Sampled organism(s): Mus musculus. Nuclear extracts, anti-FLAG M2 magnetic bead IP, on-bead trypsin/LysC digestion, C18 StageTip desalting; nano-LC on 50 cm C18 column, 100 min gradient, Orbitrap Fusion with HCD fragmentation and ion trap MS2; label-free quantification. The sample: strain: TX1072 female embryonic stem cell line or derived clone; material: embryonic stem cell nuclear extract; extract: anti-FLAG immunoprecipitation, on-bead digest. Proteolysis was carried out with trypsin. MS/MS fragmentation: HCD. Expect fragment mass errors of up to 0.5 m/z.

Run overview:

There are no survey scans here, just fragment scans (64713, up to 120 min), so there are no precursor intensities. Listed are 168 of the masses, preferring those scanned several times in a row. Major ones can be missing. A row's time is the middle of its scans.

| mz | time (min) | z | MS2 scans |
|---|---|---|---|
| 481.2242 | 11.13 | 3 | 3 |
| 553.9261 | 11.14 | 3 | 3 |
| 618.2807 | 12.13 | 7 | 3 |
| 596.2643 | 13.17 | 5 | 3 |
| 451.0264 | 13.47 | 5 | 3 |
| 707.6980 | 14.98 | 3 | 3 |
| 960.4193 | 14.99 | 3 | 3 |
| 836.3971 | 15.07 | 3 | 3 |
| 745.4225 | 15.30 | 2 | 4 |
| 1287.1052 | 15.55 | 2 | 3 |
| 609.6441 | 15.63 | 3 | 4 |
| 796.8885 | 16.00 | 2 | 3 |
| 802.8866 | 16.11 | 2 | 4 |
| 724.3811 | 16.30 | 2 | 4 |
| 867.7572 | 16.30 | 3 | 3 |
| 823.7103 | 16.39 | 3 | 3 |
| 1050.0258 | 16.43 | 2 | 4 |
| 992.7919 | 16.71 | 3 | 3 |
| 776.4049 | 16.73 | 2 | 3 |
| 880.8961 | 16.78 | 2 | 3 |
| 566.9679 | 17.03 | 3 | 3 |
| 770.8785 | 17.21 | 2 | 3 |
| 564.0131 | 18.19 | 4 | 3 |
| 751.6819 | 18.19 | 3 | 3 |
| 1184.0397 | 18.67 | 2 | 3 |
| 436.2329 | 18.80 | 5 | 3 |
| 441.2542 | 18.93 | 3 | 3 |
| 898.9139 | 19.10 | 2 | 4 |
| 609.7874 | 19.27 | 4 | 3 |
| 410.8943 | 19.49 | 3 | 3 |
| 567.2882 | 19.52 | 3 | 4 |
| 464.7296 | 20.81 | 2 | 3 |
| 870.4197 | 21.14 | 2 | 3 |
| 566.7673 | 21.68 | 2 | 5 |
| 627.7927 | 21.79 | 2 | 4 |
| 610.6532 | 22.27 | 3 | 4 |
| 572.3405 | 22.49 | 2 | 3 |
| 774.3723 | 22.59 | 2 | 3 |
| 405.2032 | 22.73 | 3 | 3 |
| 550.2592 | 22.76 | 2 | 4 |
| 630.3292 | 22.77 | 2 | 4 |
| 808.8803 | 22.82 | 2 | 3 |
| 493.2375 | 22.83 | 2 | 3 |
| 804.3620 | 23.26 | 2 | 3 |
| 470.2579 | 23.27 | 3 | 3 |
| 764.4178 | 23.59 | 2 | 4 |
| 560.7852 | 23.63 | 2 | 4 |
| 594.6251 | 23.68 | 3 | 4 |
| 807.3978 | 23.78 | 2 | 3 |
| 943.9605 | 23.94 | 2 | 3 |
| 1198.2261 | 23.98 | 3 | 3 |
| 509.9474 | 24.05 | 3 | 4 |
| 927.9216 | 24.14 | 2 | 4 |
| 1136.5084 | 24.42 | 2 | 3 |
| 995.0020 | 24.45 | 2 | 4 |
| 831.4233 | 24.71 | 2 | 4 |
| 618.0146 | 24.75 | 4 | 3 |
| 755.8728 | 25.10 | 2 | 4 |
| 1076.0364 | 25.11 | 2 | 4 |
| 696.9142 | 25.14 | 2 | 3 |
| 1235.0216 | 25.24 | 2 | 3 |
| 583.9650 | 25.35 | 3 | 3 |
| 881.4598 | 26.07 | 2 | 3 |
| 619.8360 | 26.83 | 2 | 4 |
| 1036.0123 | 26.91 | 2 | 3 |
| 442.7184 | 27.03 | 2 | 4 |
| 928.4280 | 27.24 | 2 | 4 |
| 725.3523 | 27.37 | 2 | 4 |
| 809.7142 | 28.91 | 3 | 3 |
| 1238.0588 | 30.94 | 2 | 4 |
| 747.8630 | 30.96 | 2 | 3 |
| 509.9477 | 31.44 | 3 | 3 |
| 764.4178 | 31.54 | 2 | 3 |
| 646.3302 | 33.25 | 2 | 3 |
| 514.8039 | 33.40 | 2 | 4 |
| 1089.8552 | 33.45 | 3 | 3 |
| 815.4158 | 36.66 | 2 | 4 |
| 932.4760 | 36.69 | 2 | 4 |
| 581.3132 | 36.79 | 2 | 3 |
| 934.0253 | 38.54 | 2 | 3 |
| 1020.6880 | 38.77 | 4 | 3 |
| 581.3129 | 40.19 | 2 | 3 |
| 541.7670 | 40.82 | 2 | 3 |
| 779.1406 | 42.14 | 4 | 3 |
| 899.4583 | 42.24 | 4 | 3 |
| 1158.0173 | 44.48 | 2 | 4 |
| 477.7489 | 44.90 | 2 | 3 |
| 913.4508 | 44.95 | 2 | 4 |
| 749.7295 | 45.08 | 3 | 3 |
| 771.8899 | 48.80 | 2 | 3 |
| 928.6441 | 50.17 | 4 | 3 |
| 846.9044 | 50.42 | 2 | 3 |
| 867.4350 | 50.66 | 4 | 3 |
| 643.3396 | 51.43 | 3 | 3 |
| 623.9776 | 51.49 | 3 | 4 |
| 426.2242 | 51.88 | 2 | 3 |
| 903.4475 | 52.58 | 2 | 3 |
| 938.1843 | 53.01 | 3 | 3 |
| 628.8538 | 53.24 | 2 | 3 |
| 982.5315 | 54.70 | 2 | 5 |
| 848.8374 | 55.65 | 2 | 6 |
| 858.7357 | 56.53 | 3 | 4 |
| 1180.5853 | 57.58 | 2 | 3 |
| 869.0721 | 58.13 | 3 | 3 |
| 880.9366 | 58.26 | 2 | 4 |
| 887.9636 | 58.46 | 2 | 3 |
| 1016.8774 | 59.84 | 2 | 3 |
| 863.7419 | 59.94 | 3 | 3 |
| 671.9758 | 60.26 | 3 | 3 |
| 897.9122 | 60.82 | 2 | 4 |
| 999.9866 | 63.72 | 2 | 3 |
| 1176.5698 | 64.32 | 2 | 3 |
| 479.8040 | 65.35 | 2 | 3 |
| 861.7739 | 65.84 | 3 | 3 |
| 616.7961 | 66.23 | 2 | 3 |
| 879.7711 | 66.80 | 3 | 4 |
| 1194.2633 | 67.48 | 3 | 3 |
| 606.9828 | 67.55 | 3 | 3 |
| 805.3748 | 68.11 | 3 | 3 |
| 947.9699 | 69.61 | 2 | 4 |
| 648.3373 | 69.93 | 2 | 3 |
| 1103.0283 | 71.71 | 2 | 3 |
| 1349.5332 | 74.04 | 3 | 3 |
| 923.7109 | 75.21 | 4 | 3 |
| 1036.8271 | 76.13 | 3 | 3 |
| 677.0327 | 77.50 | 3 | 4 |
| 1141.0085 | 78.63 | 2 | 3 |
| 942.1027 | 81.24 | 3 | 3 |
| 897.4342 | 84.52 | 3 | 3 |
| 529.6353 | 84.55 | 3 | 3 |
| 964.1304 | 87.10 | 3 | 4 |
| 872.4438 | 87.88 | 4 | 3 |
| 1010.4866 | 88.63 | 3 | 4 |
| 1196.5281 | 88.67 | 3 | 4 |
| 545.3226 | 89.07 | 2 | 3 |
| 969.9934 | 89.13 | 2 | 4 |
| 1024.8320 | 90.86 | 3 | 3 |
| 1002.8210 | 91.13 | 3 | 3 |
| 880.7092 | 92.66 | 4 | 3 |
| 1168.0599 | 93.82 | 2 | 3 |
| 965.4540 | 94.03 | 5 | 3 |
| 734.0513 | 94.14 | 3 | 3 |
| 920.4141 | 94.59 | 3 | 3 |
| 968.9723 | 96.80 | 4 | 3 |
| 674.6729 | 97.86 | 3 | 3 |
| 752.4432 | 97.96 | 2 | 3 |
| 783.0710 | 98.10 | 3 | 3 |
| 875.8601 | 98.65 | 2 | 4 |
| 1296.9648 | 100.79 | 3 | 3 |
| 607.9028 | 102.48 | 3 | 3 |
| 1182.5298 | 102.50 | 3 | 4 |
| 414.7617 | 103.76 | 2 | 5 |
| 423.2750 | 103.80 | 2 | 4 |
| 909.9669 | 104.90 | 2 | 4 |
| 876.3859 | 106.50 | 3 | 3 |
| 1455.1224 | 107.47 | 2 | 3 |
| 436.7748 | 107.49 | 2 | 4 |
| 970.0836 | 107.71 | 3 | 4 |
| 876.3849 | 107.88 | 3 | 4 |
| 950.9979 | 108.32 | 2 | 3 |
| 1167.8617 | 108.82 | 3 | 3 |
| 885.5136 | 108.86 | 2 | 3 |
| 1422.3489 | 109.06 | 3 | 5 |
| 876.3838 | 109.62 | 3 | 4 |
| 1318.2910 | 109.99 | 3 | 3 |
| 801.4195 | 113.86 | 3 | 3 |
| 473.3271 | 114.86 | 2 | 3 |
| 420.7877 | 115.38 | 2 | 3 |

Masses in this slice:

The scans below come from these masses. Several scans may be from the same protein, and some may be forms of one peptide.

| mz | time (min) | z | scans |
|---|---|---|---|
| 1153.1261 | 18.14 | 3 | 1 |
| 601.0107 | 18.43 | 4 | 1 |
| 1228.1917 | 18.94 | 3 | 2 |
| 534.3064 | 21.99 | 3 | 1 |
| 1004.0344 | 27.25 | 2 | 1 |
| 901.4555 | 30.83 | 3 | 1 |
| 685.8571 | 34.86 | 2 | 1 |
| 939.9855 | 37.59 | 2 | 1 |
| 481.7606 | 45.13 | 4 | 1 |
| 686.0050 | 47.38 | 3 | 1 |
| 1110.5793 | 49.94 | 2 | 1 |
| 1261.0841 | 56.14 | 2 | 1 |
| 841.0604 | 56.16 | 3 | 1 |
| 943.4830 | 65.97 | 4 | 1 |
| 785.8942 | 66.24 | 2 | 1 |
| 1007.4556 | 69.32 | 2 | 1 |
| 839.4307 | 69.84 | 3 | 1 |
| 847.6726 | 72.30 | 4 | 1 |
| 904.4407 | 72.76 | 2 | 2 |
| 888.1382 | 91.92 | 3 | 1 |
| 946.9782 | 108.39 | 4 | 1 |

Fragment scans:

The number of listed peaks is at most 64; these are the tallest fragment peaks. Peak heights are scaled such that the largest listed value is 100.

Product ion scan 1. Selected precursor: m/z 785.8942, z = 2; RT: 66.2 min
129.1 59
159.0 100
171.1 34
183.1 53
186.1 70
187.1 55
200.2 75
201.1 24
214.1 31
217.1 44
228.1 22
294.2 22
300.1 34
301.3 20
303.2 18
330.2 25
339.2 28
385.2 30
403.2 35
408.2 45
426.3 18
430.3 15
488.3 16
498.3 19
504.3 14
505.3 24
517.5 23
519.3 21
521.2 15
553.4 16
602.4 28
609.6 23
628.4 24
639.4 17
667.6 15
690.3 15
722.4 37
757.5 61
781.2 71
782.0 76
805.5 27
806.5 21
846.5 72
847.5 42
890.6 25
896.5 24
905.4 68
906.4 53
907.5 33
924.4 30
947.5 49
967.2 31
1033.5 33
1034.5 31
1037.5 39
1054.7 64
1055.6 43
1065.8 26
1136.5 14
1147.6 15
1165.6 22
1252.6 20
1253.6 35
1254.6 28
Ranked matches:
  (ac)-ERPLENVSSNLDR, 0.15
  KAQSTQGSYNRAMK isolated at M+1, 0.15
What each peak is for the first candidate: 300.1 a(2); 385.2 y(3)-H2O; 403.2 y(3); 408.2 b(3)-NH3; 517.5 y(9)++ or y(4); 521.2 b(4)-NH3; 639.4 a(5); 667.6 b(5); 781.2 b(6); 1033.5 y(9); 1054.7 b(9); 1055.6 b(9) isotope

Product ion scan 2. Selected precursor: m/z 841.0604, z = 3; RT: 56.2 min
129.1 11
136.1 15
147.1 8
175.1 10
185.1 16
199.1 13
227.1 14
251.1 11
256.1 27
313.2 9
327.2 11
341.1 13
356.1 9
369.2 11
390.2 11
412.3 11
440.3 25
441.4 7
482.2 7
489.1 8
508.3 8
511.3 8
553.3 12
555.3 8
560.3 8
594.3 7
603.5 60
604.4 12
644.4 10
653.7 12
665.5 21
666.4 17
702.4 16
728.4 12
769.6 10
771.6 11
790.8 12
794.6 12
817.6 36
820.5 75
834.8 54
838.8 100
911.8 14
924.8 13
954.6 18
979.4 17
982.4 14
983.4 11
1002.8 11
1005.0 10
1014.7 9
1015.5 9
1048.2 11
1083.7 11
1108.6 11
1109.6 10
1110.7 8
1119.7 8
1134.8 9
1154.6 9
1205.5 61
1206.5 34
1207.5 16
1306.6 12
Ranked matches:
  LAALALASSENSSTPEECEEVNEK, 0.99
What each peak is: 129.1 y(1)-H2O; 147.1 y(1); 185.1 b(2); 256.1 b(3); 369.2 b(4); 390.2 y(3); 412.3 a(5); 440.3 b(5); 441.4 b(5) isotope; 489.1 y(4); 553.3 b(6); 594.3 y(10)-H2O++; 603.5 y(10)++; 834.8 precursor-H2O+++; 979.4 y(8); 1108.6 y(9); 1109.6 y(9) isotope; 1205.5 y(10); 1206.5 y(10) isotope; 1306.6 y(11)

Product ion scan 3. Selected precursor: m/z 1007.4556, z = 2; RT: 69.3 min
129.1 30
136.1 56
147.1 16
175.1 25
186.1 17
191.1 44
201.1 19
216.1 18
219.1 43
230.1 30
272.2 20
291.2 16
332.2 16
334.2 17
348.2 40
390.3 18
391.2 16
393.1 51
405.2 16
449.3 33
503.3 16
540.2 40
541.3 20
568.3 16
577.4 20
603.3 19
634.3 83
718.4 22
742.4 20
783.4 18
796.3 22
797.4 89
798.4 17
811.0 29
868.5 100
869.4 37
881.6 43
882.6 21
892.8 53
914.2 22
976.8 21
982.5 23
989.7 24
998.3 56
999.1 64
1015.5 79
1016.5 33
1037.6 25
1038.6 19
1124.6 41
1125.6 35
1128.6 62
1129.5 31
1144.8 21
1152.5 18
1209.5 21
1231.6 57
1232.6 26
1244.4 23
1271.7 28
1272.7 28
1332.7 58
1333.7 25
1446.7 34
Ranked matches:
  AFEGYNTCLFAYGQTGSGK, 0.99
What each peak is: 129.1 y(1)-H2O; 136.1 imm(Y); 147.1 y(1); 186.1 y(2)-H2O; 191.1 a(2); 201.1 b(2)-H2O; 219.1 b(2); 291.2 y(3); 348.2 y(4) or b(3); 405.2 b(4); 449.3 y(5); 568.3 b(5); 577.4 y(6); 634.3 y(7); 783.4 b(7); 796.3 y(15)-H2O++; 797.4 y(8); 798.4 y(8) isotope; 868.5 y(9); 869.4 y(9) isotope; 998.3 precursor-H2O++; 1015.5 y(10); 1016.5 y(10) isotope; 1128.6 y(11); 1129.5 y(11) isotope; 1231.6 y(12); 1232.6 y(12) isotope; 1332.7 y(13); 1333.7 y(13) isotope; 1446.7 y(14)

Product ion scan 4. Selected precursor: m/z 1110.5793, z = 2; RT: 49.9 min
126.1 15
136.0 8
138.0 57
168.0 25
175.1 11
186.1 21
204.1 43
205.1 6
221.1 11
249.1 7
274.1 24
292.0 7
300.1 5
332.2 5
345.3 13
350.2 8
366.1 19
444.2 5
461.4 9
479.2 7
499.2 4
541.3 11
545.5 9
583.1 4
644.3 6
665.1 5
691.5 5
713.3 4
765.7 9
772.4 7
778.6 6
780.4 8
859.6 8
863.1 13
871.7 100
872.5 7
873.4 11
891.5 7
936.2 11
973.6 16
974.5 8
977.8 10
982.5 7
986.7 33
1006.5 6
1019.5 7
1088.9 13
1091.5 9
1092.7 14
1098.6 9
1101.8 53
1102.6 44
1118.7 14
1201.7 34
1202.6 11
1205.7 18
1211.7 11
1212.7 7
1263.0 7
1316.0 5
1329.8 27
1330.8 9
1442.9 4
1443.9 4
Ranked matches:
  TFTEPDSLKVENSQVTVAVR, 0.99
What each peak is: 175.1 y(1); 221.1 a(2); 249.1 b(2); 274.1 y(2); 332.2 b(3)-H2O; 345.3 y(3); 350.2 b(3); 444.2 y(4); 461.4 b(4)-H2O; 479.2 b(4); 545.5 y(5); 644.3 y(6); 691.5 b(6); 765.7 y(14)++; 772.4 y(7); 859.6 y(8); 871.7 y(16)++; 873.4 b(8)-H2O; 891.5 b(8); 936.2 y(17)++; 973.6 y(9); 974.5 y(9) isotope; 986.7 y(18)++; 1019.5 b(9); 1101.8 precursor-H2O++; 1102.6 y(10); 1118.7 b(10); 1201.7 y(11); 1202.6 y(11) isotope; 1329.8 y(12); 1330.8 y(12) isotope; 1442.9 y(13); 1443.9 y(13) isotope

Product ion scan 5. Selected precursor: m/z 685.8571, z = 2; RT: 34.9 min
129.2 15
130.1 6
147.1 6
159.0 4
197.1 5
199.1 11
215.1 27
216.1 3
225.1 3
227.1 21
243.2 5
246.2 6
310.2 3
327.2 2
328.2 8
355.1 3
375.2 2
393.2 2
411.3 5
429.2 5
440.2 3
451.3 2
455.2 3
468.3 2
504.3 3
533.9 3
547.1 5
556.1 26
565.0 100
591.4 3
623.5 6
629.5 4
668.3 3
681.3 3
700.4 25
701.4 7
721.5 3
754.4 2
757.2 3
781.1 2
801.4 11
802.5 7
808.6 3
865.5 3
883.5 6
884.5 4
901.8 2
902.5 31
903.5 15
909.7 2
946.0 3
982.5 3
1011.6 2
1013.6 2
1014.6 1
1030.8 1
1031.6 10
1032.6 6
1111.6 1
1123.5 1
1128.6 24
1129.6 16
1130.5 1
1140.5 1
Ranked matches:
  EIPETTPVEEVK, 0.99
What each peak is: 129.2 y(1)-H2O; 147.1 y(1); 215.1 a(2); 225.1 b(2)-H2O; 243.2 b(2); 246.2 y(2); 375.2 y(3); 451.3 b(4)-H2O; 504.3 y(4); 556.1 y(10)-H2O++; 565.0 y(10)++; 700.4 y(6); 701.4 y(6) isotope; 801.4 y(7); 802.5 y(7) isotope; 902.5 y(8); 903.5 y(8) isotope; 1013.6 y(9)-H2O; 1031.6 y(9); 1032.6 y(9) isotope; 1111.6 y(10)-NH3; 1128.6 y(10); 1129.6 y(10) isotope

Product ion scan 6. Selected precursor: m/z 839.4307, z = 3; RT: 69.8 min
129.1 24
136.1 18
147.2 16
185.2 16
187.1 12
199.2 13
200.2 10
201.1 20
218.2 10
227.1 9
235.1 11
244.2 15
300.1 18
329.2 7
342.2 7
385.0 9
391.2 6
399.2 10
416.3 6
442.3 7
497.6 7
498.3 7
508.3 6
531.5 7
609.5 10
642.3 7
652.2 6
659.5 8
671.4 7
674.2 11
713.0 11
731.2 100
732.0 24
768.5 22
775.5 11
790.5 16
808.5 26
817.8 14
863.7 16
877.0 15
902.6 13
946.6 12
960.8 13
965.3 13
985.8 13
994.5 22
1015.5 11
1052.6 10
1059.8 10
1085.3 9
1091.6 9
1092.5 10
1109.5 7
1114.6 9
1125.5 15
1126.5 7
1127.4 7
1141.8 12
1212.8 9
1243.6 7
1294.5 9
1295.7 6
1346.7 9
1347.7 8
Ranked matches:
  EIPETTPVEEVKALFKNENCPK isolated at M+1, 0.60
What each peak is: 129.1 y(1)-H2O; 147.2 y(1); 227.1 y(2)-NH3; 244.2 y(2); 329.2 y(3)-H2O; 671.4 b(6); 768.5 b(7); 1085.3 b(19)++; 1092.5 y(9); 1125.5 b(10); 1126.5 b(10) isotope

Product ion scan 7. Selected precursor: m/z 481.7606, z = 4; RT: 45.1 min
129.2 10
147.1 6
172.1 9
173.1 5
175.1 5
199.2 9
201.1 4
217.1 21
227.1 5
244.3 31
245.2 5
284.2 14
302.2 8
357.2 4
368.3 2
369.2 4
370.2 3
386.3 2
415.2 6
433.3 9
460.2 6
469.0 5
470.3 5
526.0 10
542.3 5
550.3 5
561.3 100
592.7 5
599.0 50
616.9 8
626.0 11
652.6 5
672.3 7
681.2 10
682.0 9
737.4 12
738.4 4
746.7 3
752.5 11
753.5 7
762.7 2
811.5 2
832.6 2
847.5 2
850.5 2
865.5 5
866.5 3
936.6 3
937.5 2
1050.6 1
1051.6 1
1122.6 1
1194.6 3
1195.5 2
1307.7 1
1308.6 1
Ranked matches:
  LSTMIQEANAISDKFKK, 0.99
What each peak is: 129.2 y(1)-H2O; 147.1 y(1); 201.1 b(2); 217.1 b(4)++; 284.2 b(3)-H2O; 302.2 b(3); 415.2 b(4)-H2O; 433.3 b(4); 469.0 y(8)++; 526.0 y(9)++; 550.3 y(4); 561.3 y(10)++; 616.9 y(11)-H2O++; 626.0 y(11)++; 681.2 y(12)-H2O++; 737.4 y(13)-H2O++; 746.7 y(13)++; 752.5 y(6); 753.5 y(6) isotope; 865.5 y(7); 866.5 y(7) isotope; 936.6 y(8); 1050.6 y(9)

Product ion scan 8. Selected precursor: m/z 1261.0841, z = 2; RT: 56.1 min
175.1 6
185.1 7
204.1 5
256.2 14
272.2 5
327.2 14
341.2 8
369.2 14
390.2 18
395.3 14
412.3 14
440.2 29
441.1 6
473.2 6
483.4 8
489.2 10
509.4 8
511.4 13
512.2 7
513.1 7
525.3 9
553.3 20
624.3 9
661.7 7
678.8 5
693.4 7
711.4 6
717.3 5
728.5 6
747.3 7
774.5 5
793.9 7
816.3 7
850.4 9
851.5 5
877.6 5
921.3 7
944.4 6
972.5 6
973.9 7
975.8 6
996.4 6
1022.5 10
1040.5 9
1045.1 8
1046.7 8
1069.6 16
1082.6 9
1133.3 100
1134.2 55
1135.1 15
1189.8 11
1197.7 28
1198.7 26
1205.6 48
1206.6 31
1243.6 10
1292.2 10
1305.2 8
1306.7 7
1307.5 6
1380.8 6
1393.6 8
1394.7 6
The same neutral mass as scan 2, in a different charge state and at about the same time. The peaks in common include scan 2's b(3), b(4), b(5), b(6), y(3), y(4), y(10) and y(11).
Ranked matches:
  LAALALASSENSSTPEECEEVNEK, 0.99
What each peak is: 185.1 b(2); 256.2 b(3); 341.2 a(4); 369.2 b(4); 390.2 y(3); 412.3 a(5); 440.2 b(5); 441.1 b(5) isotope; 489.2 y(4); 525.3 a(6); 553.3 b(6); 624.3 b(7); 693.4 b(8)-H2O; 711.4 b(8); 747.3 y(6); 850.4 y(7); 851.5 y(7) isotope; 975.8 y(18)-H2O++; 1133.3 y(21)++; 1205.6 y(10); 1206.6 y(10) isotope; 1306.7 y(11); 1307.5 y(11) isotope; 1393.6 y(12); 1394.7 y(12) isotope

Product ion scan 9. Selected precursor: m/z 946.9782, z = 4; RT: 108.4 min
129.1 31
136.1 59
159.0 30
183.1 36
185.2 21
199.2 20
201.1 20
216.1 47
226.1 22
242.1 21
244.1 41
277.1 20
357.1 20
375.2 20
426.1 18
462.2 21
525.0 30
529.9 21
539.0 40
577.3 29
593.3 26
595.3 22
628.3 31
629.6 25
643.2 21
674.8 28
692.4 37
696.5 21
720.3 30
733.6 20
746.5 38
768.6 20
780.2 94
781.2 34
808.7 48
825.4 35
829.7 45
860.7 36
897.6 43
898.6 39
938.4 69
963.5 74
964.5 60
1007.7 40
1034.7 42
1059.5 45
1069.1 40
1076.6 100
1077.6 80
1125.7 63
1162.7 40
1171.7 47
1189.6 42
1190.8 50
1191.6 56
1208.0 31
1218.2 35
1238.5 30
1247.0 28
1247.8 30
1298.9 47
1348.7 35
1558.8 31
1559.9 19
Ranked matches:
  ENLSKDLYLISQMDSDQFVPIWTVANMEEIKK, 0.90
What each peak is: 129.1 y(1)-H2O; 136.1 imm(Y); 159.0 imm(W); 216.1 a(2); 226.1 b(2)-H2O; 244.1 b(2); 357.1 b(3); 426.1 b(4)-H2O; 529.9 b(9)-H2O++; 539.0 b(9)++; 595.3 b(10)++; 674.8 y(11)++; 768.6 b(13)++; 963.5 b(8); 1076.6 b(9); 1077.6 b(9) isotope; 1125.7 y(19)++; 1162.7 y(10) or b(20)++; 1171.7 b(10)-H2O; 1189.6 b(10); 1298.9 y(22)++; 1348.7 y(11); 1558.8 y(13); 1559.9 y(13) isotope

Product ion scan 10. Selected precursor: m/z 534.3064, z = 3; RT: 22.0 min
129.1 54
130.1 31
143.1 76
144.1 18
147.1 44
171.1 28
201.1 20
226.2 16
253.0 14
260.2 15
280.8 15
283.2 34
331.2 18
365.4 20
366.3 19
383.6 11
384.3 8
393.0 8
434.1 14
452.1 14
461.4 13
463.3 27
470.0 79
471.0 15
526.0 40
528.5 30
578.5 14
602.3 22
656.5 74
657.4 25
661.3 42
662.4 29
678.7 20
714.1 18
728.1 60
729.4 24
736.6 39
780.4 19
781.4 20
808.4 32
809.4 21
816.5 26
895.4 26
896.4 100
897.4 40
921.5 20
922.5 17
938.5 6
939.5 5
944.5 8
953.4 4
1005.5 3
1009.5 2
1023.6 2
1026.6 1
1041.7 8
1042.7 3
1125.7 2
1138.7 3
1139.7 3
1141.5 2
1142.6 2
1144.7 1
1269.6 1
Ranked matches:
  HDLPPPKSPALSTLK, 0.99
What each peak is: 129.1 y(1)-H2O; 147.1 y(1); 253.0 b(2); 260.2 y(2); 280.8 b(5)++; 365.4 y(7)++; 384.3 b(7)-H2O++; 463.3 b(4); 528.5 precursor-H2O+++; 728.1 b(14)++; 729.4 y(7); 816.5 y(8); 944.5 y(9); 1041.7 y(10); 1042.7 y(10) isotope; 1125.7 a(11); 1138.7 y(11)

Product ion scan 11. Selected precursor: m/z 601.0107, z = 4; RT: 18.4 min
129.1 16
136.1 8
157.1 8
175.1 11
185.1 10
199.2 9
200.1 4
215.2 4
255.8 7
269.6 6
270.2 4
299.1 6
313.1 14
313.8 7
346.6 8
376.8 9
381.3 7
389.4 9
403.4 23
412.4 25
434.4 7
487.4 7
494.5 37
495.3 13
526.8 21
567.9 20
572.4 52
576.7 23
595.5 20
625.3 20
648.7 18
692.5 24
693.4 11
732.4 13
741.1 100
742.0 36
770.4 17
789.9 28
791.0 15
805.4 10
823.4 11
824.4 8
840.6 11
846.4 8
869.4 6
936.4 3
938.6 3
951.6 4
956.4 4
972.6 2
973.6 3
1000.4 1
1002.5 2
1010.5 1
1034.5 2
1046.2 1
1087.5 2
Ranked matches:
  ERDHSPTPSVFNS(ph)DEERYR, 0.80
  ERDHSPTPS(ph)VFNSDEERYR, 0.15
What each peak is for the first candidate: 136.1 imm(Y); 157.1 y(1)-H2O; 175.1 y(1); 313.1 b(5)++; 376.8 y(5)++; 412.4 b(7)++; 434.4 y(6)++; 494.5 y(3); 495.3 y(3) isotope; 576.7 precursor-H3PO4++++; 625.3 b(5); 648.7 y(9)++ or y(10)-H3PO4++; 692.5 y(11)-H3PO4++; 732.4 y(11)-H2O++; 741.1 y(12)-H3PO4++ or y(11)++; 789.9 y(12)++; 805.4 b(7)-H2O; 823.4 b(7); 840.6 y(13)++; 936.4 y(7)-H3PO4; 1034.5 y(7)

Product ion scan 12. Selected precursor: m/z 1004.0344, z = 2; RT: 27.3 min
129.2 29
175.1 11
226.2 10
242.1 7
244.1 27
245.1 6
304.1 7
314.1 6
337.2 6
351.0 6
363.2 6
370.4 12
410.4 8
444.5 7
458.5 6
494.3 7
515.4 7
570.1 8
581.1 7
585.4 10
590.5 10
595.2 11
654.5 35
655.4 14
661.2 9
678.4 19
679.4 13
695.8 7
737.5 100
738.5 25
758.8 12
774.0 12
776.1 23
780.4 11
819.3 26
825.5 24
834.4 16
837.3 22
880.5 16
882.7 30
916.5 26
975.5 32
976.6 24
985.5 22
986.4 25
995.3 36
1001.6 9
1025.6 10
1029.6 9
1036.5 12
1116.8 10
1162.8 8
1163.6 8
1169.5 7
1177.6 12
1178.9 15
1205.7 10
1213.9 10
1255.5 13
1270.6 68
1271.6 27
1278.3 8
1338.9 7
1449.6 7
Ranked matches:
  KLKPQENGMEDPPVSLPK, 0.90
What each peak is: 129.2 y(1)-H2O; 226.2 y(2)-H2O; 242.1 b(2); 244.1 y(2); 370.4 b(3); 444.5 y(4); 585.4 y(11)++; 595.2 b(5); 737.5 y(7); 738.5 y(7) isotope; 819.3 y(15)++; 834.4 y(8)-H2O; 882.7 b(16)++; 995.3 precursor-H2O++; 1169.5 y(11); 1270.6 b(11); 1271.6 b(11) isotope

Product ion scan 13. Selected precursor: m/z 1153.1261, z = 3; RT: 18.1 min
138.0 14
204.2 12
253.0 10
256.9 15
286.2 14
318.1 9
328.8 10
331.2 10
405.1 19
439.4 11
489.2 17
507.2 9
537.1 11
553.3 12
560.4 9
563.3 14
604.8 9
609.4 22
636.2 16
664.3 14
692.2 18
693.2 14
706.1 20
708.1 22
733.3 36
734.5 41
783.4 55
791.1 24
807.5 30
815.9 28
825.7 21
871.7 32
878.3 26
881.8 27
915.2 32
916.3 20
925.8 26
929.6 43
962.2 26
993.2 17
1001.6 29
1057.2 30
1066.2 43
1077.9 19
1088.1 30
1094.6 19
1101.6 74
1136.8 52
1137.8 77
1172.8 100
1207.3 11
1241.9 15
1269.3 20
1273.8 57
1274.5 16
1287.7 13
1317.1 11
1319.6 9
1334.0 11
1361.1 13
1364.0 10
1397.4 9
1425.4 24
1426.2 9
Ranked matches:
  SRSASPFPSGSEHSAQEDGSEAAASDSSEADSDSD, 0.90
What each peak is: 318.1 y(3)-H2O; 331.2 b(3); 405.1 y(4)-H2O; 489.2 b(5); 609.4 y(6); 664.3 b(13)++; 708.1 b(14)++; 733.3 b(7); 807.5 b(16)++; 871.7 b(17)++; 929.6 b(18)++; 1001.6 b(20)++; 1066.2 b(21)++; 1101.6 b(22)++; 1136.8 b(23)++; 1172.8 b(24)++; 1273.8 b(26)++; 1317.1 b(27)++; 1425.4 b(29)++

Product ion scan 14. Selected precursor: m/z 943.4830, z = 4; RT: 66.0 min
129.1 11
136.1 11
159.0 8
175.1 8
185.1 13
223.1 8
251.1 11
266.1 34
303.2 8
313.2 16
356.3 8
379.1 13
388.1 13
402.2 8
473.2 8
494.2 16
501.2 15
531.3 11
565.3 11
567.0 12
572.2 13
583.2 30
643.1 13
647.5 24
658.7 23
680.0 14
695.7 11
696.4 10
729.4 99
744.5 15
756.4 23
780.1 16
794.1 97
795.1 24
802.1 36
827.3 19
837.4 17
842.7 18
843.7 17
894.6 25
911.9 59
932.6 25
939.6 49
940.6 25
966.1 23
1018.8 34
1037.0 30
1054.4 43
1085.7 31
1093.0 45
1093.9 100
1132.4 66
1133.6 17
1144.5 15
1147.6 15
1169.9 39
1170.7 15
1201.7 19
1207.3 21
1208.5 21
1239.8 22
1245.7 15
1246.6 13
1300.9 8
Ranked matches:
  AGHLDAEASGLRDPPVPPATTDPFLLAESDEAKVQR, 0.99
What each peak is: 129.1 b(2); 175.1 y(1); 266.1 b(3); 303.2 y(2); 379.1 b(4); 402.2 y(3); 494.2 b(5); 531.3 y(9)++; 565.3 b(6); 567.0 y(10)++; 647.5 b(13)++; 729.4 y(20)+++; 744.5 b(15)++; 794.1 b(16)++; 802.1 y(14)++; 842.7 b(17)++ or b(25)+++; 932.6 y(8); 1093.0 y(20)++; 1132.4 y(10); 1207.3 b(24)++; 1239.8 y(23)++; 1245.7 y(11); 1246.6 y(11) isotope

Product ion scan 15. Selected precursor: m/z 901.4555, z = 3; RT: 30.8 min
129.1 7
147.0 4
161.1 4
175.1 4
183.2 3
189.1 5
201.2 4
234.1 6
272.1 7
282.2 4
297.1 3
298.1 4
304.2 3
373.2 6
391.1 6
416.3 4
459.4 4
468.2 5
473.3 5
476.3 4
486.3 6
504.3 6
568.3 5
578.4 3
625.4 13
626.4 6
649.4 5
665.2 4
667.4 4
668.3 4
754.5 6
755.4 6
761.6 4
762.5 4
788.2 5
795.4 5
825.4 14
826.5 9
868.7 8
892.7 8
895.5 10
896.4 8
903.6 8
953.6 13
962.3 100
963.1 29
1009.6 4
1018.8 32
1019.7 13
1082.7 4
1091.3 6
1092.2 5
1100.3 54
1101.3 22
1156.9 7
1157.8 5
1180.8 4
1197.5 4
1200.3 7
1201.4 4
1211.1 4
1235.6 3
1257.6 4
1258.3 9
Ranked matches:
  TSDSLYLPTIERPHLHQHVEDSK, 0.99
What each peak is: 129.1 y(1)-H2O; 147.0 y(1); 161.1 a(2); 189.1 b(2); 234.1 y(2); 304.2 b(3); 373.2 b(4)-H2O; 391.1 b(4); 486.3 b(5)-H2O; 504.3 b(5); 649.4 b(6)-H2O; 667.4 b(6); 825.4 y(7)-NH3; 826.5 y(7)-NH3 isotope; 895.5 precursor-H2O+++; 962.3 y(16)++; 1018.8 y(17)++; 1100.3 y(18)++; 1200.3 y(20)++; 1257.6 y(21)++

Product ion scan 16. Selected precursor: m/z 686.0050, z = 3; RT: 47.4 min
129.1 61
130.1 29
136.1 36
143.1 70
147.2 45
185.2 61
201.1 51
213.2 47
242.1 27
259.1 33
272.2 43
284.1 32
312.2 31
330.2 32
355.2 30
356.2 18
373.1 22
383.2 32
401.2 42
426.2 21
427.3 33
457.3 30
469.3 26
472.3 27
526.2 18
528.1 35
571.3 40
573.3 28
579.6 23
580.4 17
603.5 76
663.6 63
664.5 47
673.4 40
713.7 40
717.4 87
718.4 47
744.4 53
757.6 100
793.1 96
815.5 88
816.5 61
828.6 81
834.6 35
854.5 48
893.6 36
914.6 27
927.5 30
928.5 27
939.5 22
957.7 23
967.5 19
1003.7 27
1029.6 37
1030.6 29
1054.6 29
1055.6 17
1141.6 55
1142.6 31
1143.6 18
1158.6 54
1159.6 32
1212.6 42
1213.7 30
Ranked matches:
  AAEEAASTLASSIHPEQCIK, 0.99
What each peak is: 129.1 y(1)-H2O; 143.1 b(2); 147.2 y(1); 242.1 y(2)-H2O; 272.2 b(3); 383.2 b(4)-H2O; 401.2 b(4); 472.3 b(5); 526.2 b(6)-NH3; 571.3 y(10)++; 663.6 y(12)++; 713.7 y(13)++; 717.4 y(6); 718.4 y(6) isotope; 757.6 y(14)++; 793.1 y(15)++; 828.6 y(16)++; 854.5 y(7); 957.7 y(18)++; 967.5 y(8); 1054.6 y(9); 1055.6 y(9) isotope; 1141.6 y(10); 1142.6 y(10) isotope; 1212.6 y(11); 1213.7 y(11) isotope

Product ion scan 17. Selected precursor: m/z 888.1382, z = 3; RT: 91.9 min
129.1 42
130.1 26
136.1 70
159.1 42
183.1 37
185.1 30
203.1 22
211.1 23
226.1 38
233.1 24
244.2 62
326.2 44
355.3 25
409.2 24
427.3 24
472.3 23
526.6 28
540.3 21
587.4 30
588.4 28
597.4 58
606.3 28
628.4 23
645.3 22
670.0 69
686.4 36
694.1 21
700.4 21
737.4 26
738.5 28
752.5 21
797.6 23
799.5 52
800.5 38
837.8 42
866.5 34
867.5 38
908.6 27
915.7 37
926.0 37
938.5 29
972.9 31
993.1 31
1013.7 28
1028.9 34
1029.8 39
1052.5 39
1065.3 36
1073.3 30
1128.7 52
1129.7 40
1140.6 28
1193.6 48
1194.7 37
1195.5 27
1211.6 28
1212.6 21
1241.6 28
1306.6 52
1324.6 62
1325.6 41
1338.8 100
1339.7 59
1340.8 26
Ranked matches:
  NGTQVHGTITDSLPLDTLLVDVEPK, 0.99
What each peak is: 129.1 y(1)-H2O; 226.1 y(2)-H2O; 244.2 y(2); 355.3 y(3)-H2O; 472.3 y(4); 587.4 y(5); 597.4 b(12)-H2O++; 606.3 b(12)++; 670.0 y(12)++; 686.4 y(6); 797.6 y(22)+++; 799.5 y(7); 908.6 b(9); 1013.7 y(9) or y(19)++; 1128.7 y(10); 1129.7 y(10) isotope; 1211.6 b(12); 1212.6 b(12) isotope; 1241.6 y(11); 1324.6 b(13); 1325.6 b(13) isotope; 1338.8 y(12); 1339.7 y(12) isotope

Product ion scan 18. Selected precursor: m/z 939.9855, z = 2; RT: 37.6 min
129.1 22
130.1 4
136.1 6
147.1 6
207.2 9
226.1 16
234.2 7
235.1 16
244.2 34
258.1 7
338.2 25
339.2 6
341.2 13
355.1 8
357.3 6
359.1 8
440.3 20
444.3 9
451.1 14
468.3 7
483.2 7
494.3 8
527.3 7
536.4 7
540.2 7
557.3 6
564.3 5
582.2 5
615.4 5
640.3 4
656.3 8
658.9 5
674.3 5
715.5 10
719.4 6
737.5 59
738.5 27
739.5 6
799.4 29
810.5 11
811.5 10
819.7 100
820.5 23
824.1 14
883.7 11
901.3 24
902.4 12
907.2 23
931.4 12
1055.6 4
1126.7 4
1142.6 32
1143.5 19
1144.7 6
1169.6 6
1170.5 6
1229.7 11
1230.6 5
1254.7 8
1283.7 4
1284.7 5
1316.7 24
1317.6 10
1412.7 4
Against scan 12, this peptide measures about 128.10 Da lighter. Recurring here: scan 12's y(2), y(4), y(7), y(11) and y(15)++. Moved by the same mass: scan 12's b(11) to 1142.6 (b(10) here).
Ranked matches:
  LKPQENGMEDPPVSLPK, 0.99
What each peak is: 129.1 y(1)-H2O; 147.1 y(1); 226.1 y(2)-H2O; 244.2 y(2); 357.3 y(3); 444.3 y(4); 640.3 y(6); 719.4 y(7)-H2O; 737.5 y(7); 738.5 y(7) isotope; 810.5 y(15)-H2O++; 819.7 y(15)++; 883.7 y(16)++; 1142.6 b(10); 1143.5 b(10) isotope; 1169.6 y(11); 1283.7 y(12); 1412.7 y(13)

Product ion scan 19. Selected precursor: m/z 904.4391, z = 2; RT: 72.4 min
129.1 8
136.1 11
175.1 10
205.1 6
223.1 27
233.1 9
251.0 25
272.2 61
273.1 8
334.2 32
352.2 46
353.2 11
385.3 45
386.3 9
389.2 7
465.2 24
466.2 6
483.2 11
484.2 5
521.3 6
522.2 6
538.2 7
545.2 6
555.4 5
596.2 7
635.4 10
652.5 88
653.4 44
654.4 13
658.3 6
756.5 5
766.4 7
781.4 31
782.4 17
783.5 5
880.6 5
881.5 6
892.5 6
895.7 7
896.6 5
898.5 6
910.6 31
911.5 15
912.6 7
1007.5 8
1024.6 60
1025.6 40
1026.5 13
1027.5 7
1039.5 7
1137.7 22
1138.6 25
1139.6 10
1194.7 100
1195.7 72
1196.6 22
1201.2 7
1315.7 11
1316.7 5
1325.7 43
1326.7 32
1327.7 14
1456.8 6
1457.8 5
Ranked matches:
  SYTMMGLNEEPGIIPR, 0.99
What each peak is: 136.1 imm(Y); 175.1 y(1); 223.1 a(2); 233.1 b(2)-H2O; 251.0 b(2); 272.2 y(2); 334.2 b(3)-H2O; 352.2 b(3); 353.2 b(3) isotope; 385.3 y(3); 386.3 y(3) isotope; 465.2 b(4)-H2O; 483.2 b(4); 555.4 y(5); 596.2 b(5)-H2O; 635.4 y(6)-NH3; 652.5 y(6); 653.4 y(6) isotope; 756.5 a(7); 766.4 b(7)-H2O; 781.4 y(7); 782.4 y(7) isotope; 881.5 b(8)-NH3; 892.5 y(8)-H2O; 895.7 precursor-H2O++; 898.5 b(8); 910.6 y(8); 911.5 y(8) isotope; 1007.5 y(9)-NH3; 1024.6 y(9); 1025.6 y(9) isotope; 1027.5 b(9); 1137.7 y(10); 1138.6 b(10)-H2O; 1139.6 b(10)-H2O isotope; 1194.7 y(11); 1195.7 y(11) isotope; 1325.7 y(12); 1326.7 y(12) isotope; 1456.8 y(13); 1457.8 y(13) isotope

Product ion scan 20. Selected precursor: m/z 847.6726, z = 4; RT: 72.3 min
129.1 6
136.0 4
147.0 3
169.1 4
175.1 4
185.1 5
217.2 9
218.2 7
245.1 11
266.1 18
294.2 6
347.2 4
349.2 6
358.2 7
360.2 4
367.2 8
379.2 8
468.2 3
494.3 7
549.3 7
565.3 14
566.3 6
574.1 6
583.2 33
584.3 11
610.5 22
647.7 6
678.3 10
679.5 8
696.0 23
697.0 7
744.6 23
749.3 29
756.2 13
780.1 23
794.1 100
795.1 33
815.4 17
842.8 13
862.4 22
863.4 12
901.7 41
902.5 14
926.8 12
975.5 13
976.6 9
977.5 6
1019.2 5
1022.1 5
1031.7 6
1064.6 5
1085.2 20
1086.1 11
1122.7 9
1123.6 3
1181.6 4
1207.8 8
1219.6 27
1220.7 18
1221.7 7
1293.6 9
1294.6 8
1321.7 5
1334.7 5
Compared with scan 14, the neutral mass is about 383.24 Da lighter. Shared peaks include scan 14's b(3), b(4), b(5), b(6), b(15)++ and b(16)++. Shifted by that mass, divided by the ion's charge: scan 14's y(8) to 549.3 (y(5) here), y(10) to 749.3 (y(7) here), y(11) to 862.4 (y(8) here), y(14)++ to 610.5 (y(11)++ here), y(20)++ to 901.7 (y(17)++ here).
Ranked matches:
  AGHLDAEASGLRDPPVPPATTDPFLLAESDEAK, 0.99
What each peak is: 147.0 y(1); 266.1 b(3); 347.2 y(3); 379.2 b(4); 494.3 b(5); 549.3 y(5); 565.3 b(6); 566.3 b(6) isotope; 610.5 y(11)++; 678.3 y(6); 696.0 b(14)++; 744.6 b(15)++; 749.3 y(7); 756.2 b(23)+++; 794.1 b(16)++; 842.8 b(17)++ or b(25)+++; 862.4 y(8); 863.4 y(8) isotope; 901.7 y(17)++; 926.8 b(19)++; 975.5 y(9); 976.6 y(9) isotope; 1085.2 b(22)++; 1122.7 y(10); 1123.6 y(10) isotope; 1219.6 y(11); 1220.7 y(11) isotope; 1293.6 b(13); 1294.6 b(13) isotope; 1334.7 y(12)

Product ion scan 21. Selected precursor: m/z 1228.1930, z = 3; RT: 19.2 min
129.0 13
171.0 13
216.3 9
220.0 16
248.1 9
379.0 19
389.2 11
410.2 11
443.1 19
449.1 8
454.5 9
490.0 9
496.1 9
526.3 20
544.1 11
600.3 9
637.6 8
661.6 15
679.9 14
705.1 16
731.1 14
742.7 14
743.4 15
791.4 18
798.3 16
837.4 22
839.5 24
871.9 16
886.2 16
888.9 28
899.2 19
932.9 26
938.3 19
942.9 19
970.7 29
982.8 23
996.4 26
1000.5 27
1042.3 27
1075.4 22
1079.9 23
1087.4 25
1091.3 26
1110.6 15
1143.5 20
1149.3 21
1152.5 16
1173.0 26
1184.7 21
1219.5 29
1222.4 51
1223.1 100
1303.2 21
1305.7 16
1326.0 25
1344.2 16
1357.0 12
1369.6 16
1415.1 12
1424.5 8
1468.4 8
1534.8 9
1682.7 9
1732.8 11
Ranked matches: not identified

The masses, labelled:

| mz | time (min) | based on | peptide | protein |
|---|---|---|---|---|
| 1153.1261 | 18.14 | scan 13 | SRSASPFPSGSEHSAQEDGSEAAASDSSEADSDSD | Paf1 |
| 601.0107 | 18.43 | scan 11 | ERDHSPTPSVFNS(ph)DEERYR (site uncertain) | Fip1l1 |
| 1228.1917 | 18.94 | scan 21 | unassigned | - |
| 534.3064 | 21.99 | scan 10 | HDLPPPKSPALSTLK | Kif14 |
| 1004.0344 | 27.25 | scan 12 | KLKPQENGMEDPPVSLPK | Nop56 |
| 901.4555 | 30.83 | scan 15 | TSDSLYLPTIERPHLHQHVEDSK | Lrch1 |
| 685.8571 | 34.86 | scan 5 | EIPETTPVEEVK | Larp4 |
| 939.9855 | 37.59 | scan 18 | LKPQENGMEDPPVSLPK | Nop56 |
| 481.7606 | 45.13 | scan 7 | LSTMIQEANAISDKFKK | Kif14 |
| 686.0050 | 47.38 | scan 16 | AAEEAASTLASSIHPEQCIK | Clasp1 |
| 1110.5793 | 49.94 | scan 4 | TFTEPDSLKVENSQVTVAVR | Kif14 |
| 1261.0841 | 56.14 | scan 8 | LAALALASSENSSTPEECEEVNEK | Nop56 |
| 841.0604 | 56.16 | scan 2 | LAALALASSENSSTPEECEEVNEK | Nop56 |
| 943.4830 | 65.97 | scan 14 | AGHLDAEASGLRDPPVPPATTDPFLLAESDEAKVQR | Lzts2 |
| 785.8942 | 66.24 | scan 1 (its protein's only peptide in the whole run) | (ac)-ERPLENVSSNLDR (only a guess) | Nol8, if the peptide is right (rests on one peptide) |
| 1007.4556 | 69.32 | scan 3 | AFEGYNTCLFAYGQTGSGK | Kif14 |
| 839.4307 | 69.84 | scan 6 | EIPETTPVEEVKALFKNENCPK isolated at M+1 (uncertain) | Larp4, if the peptide is right |
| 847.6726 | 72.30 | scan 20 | AGHLDAEASGLRDPPVPPATTDPFLLAESDEAK | Lzts2 |
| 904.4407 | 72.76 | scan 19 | SYTMMGLNEEPGIIPR | Kif14 |
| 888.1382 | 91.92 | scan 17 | NGTQVHGTITDSLPLDTLLVDVEPK | a variant or close relative of Snrpd1 |
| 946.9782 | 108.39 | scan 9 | ENLSKDLYLISQMDSDQFVPIWTVANMEEIKK | Larp4 |

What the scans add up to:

- Scans 2, 8, 12 and 18: 3 peptides of Nucleolar protein 56 (Nop56, Q9D6Z1). These scans cover residues 454-477 and 483-500 of its 580 residues.
- Scans 3, 4, 7, 10 and 19: 5 peptides of Kinesin-like protein KIF14 (Kif14, L0N7N1). These scans cover residues 326-340, 380-399, 470-504 and 1126-1142 of its 1674 residues.
- Scans 5 and 9: 2 peptides of La-related protein 4 (Larp4, Q8BWW4). These scans cover residues 130-161 and 201-212 of its 719 residues. Scan 6 may belong here too.
- Scans 14 and 20: 2 peptides of Leucine zipper putative tumor suppressor 2 (Lzts2, Q91YU6). These scans cover residues 529-564 of its 671 residues.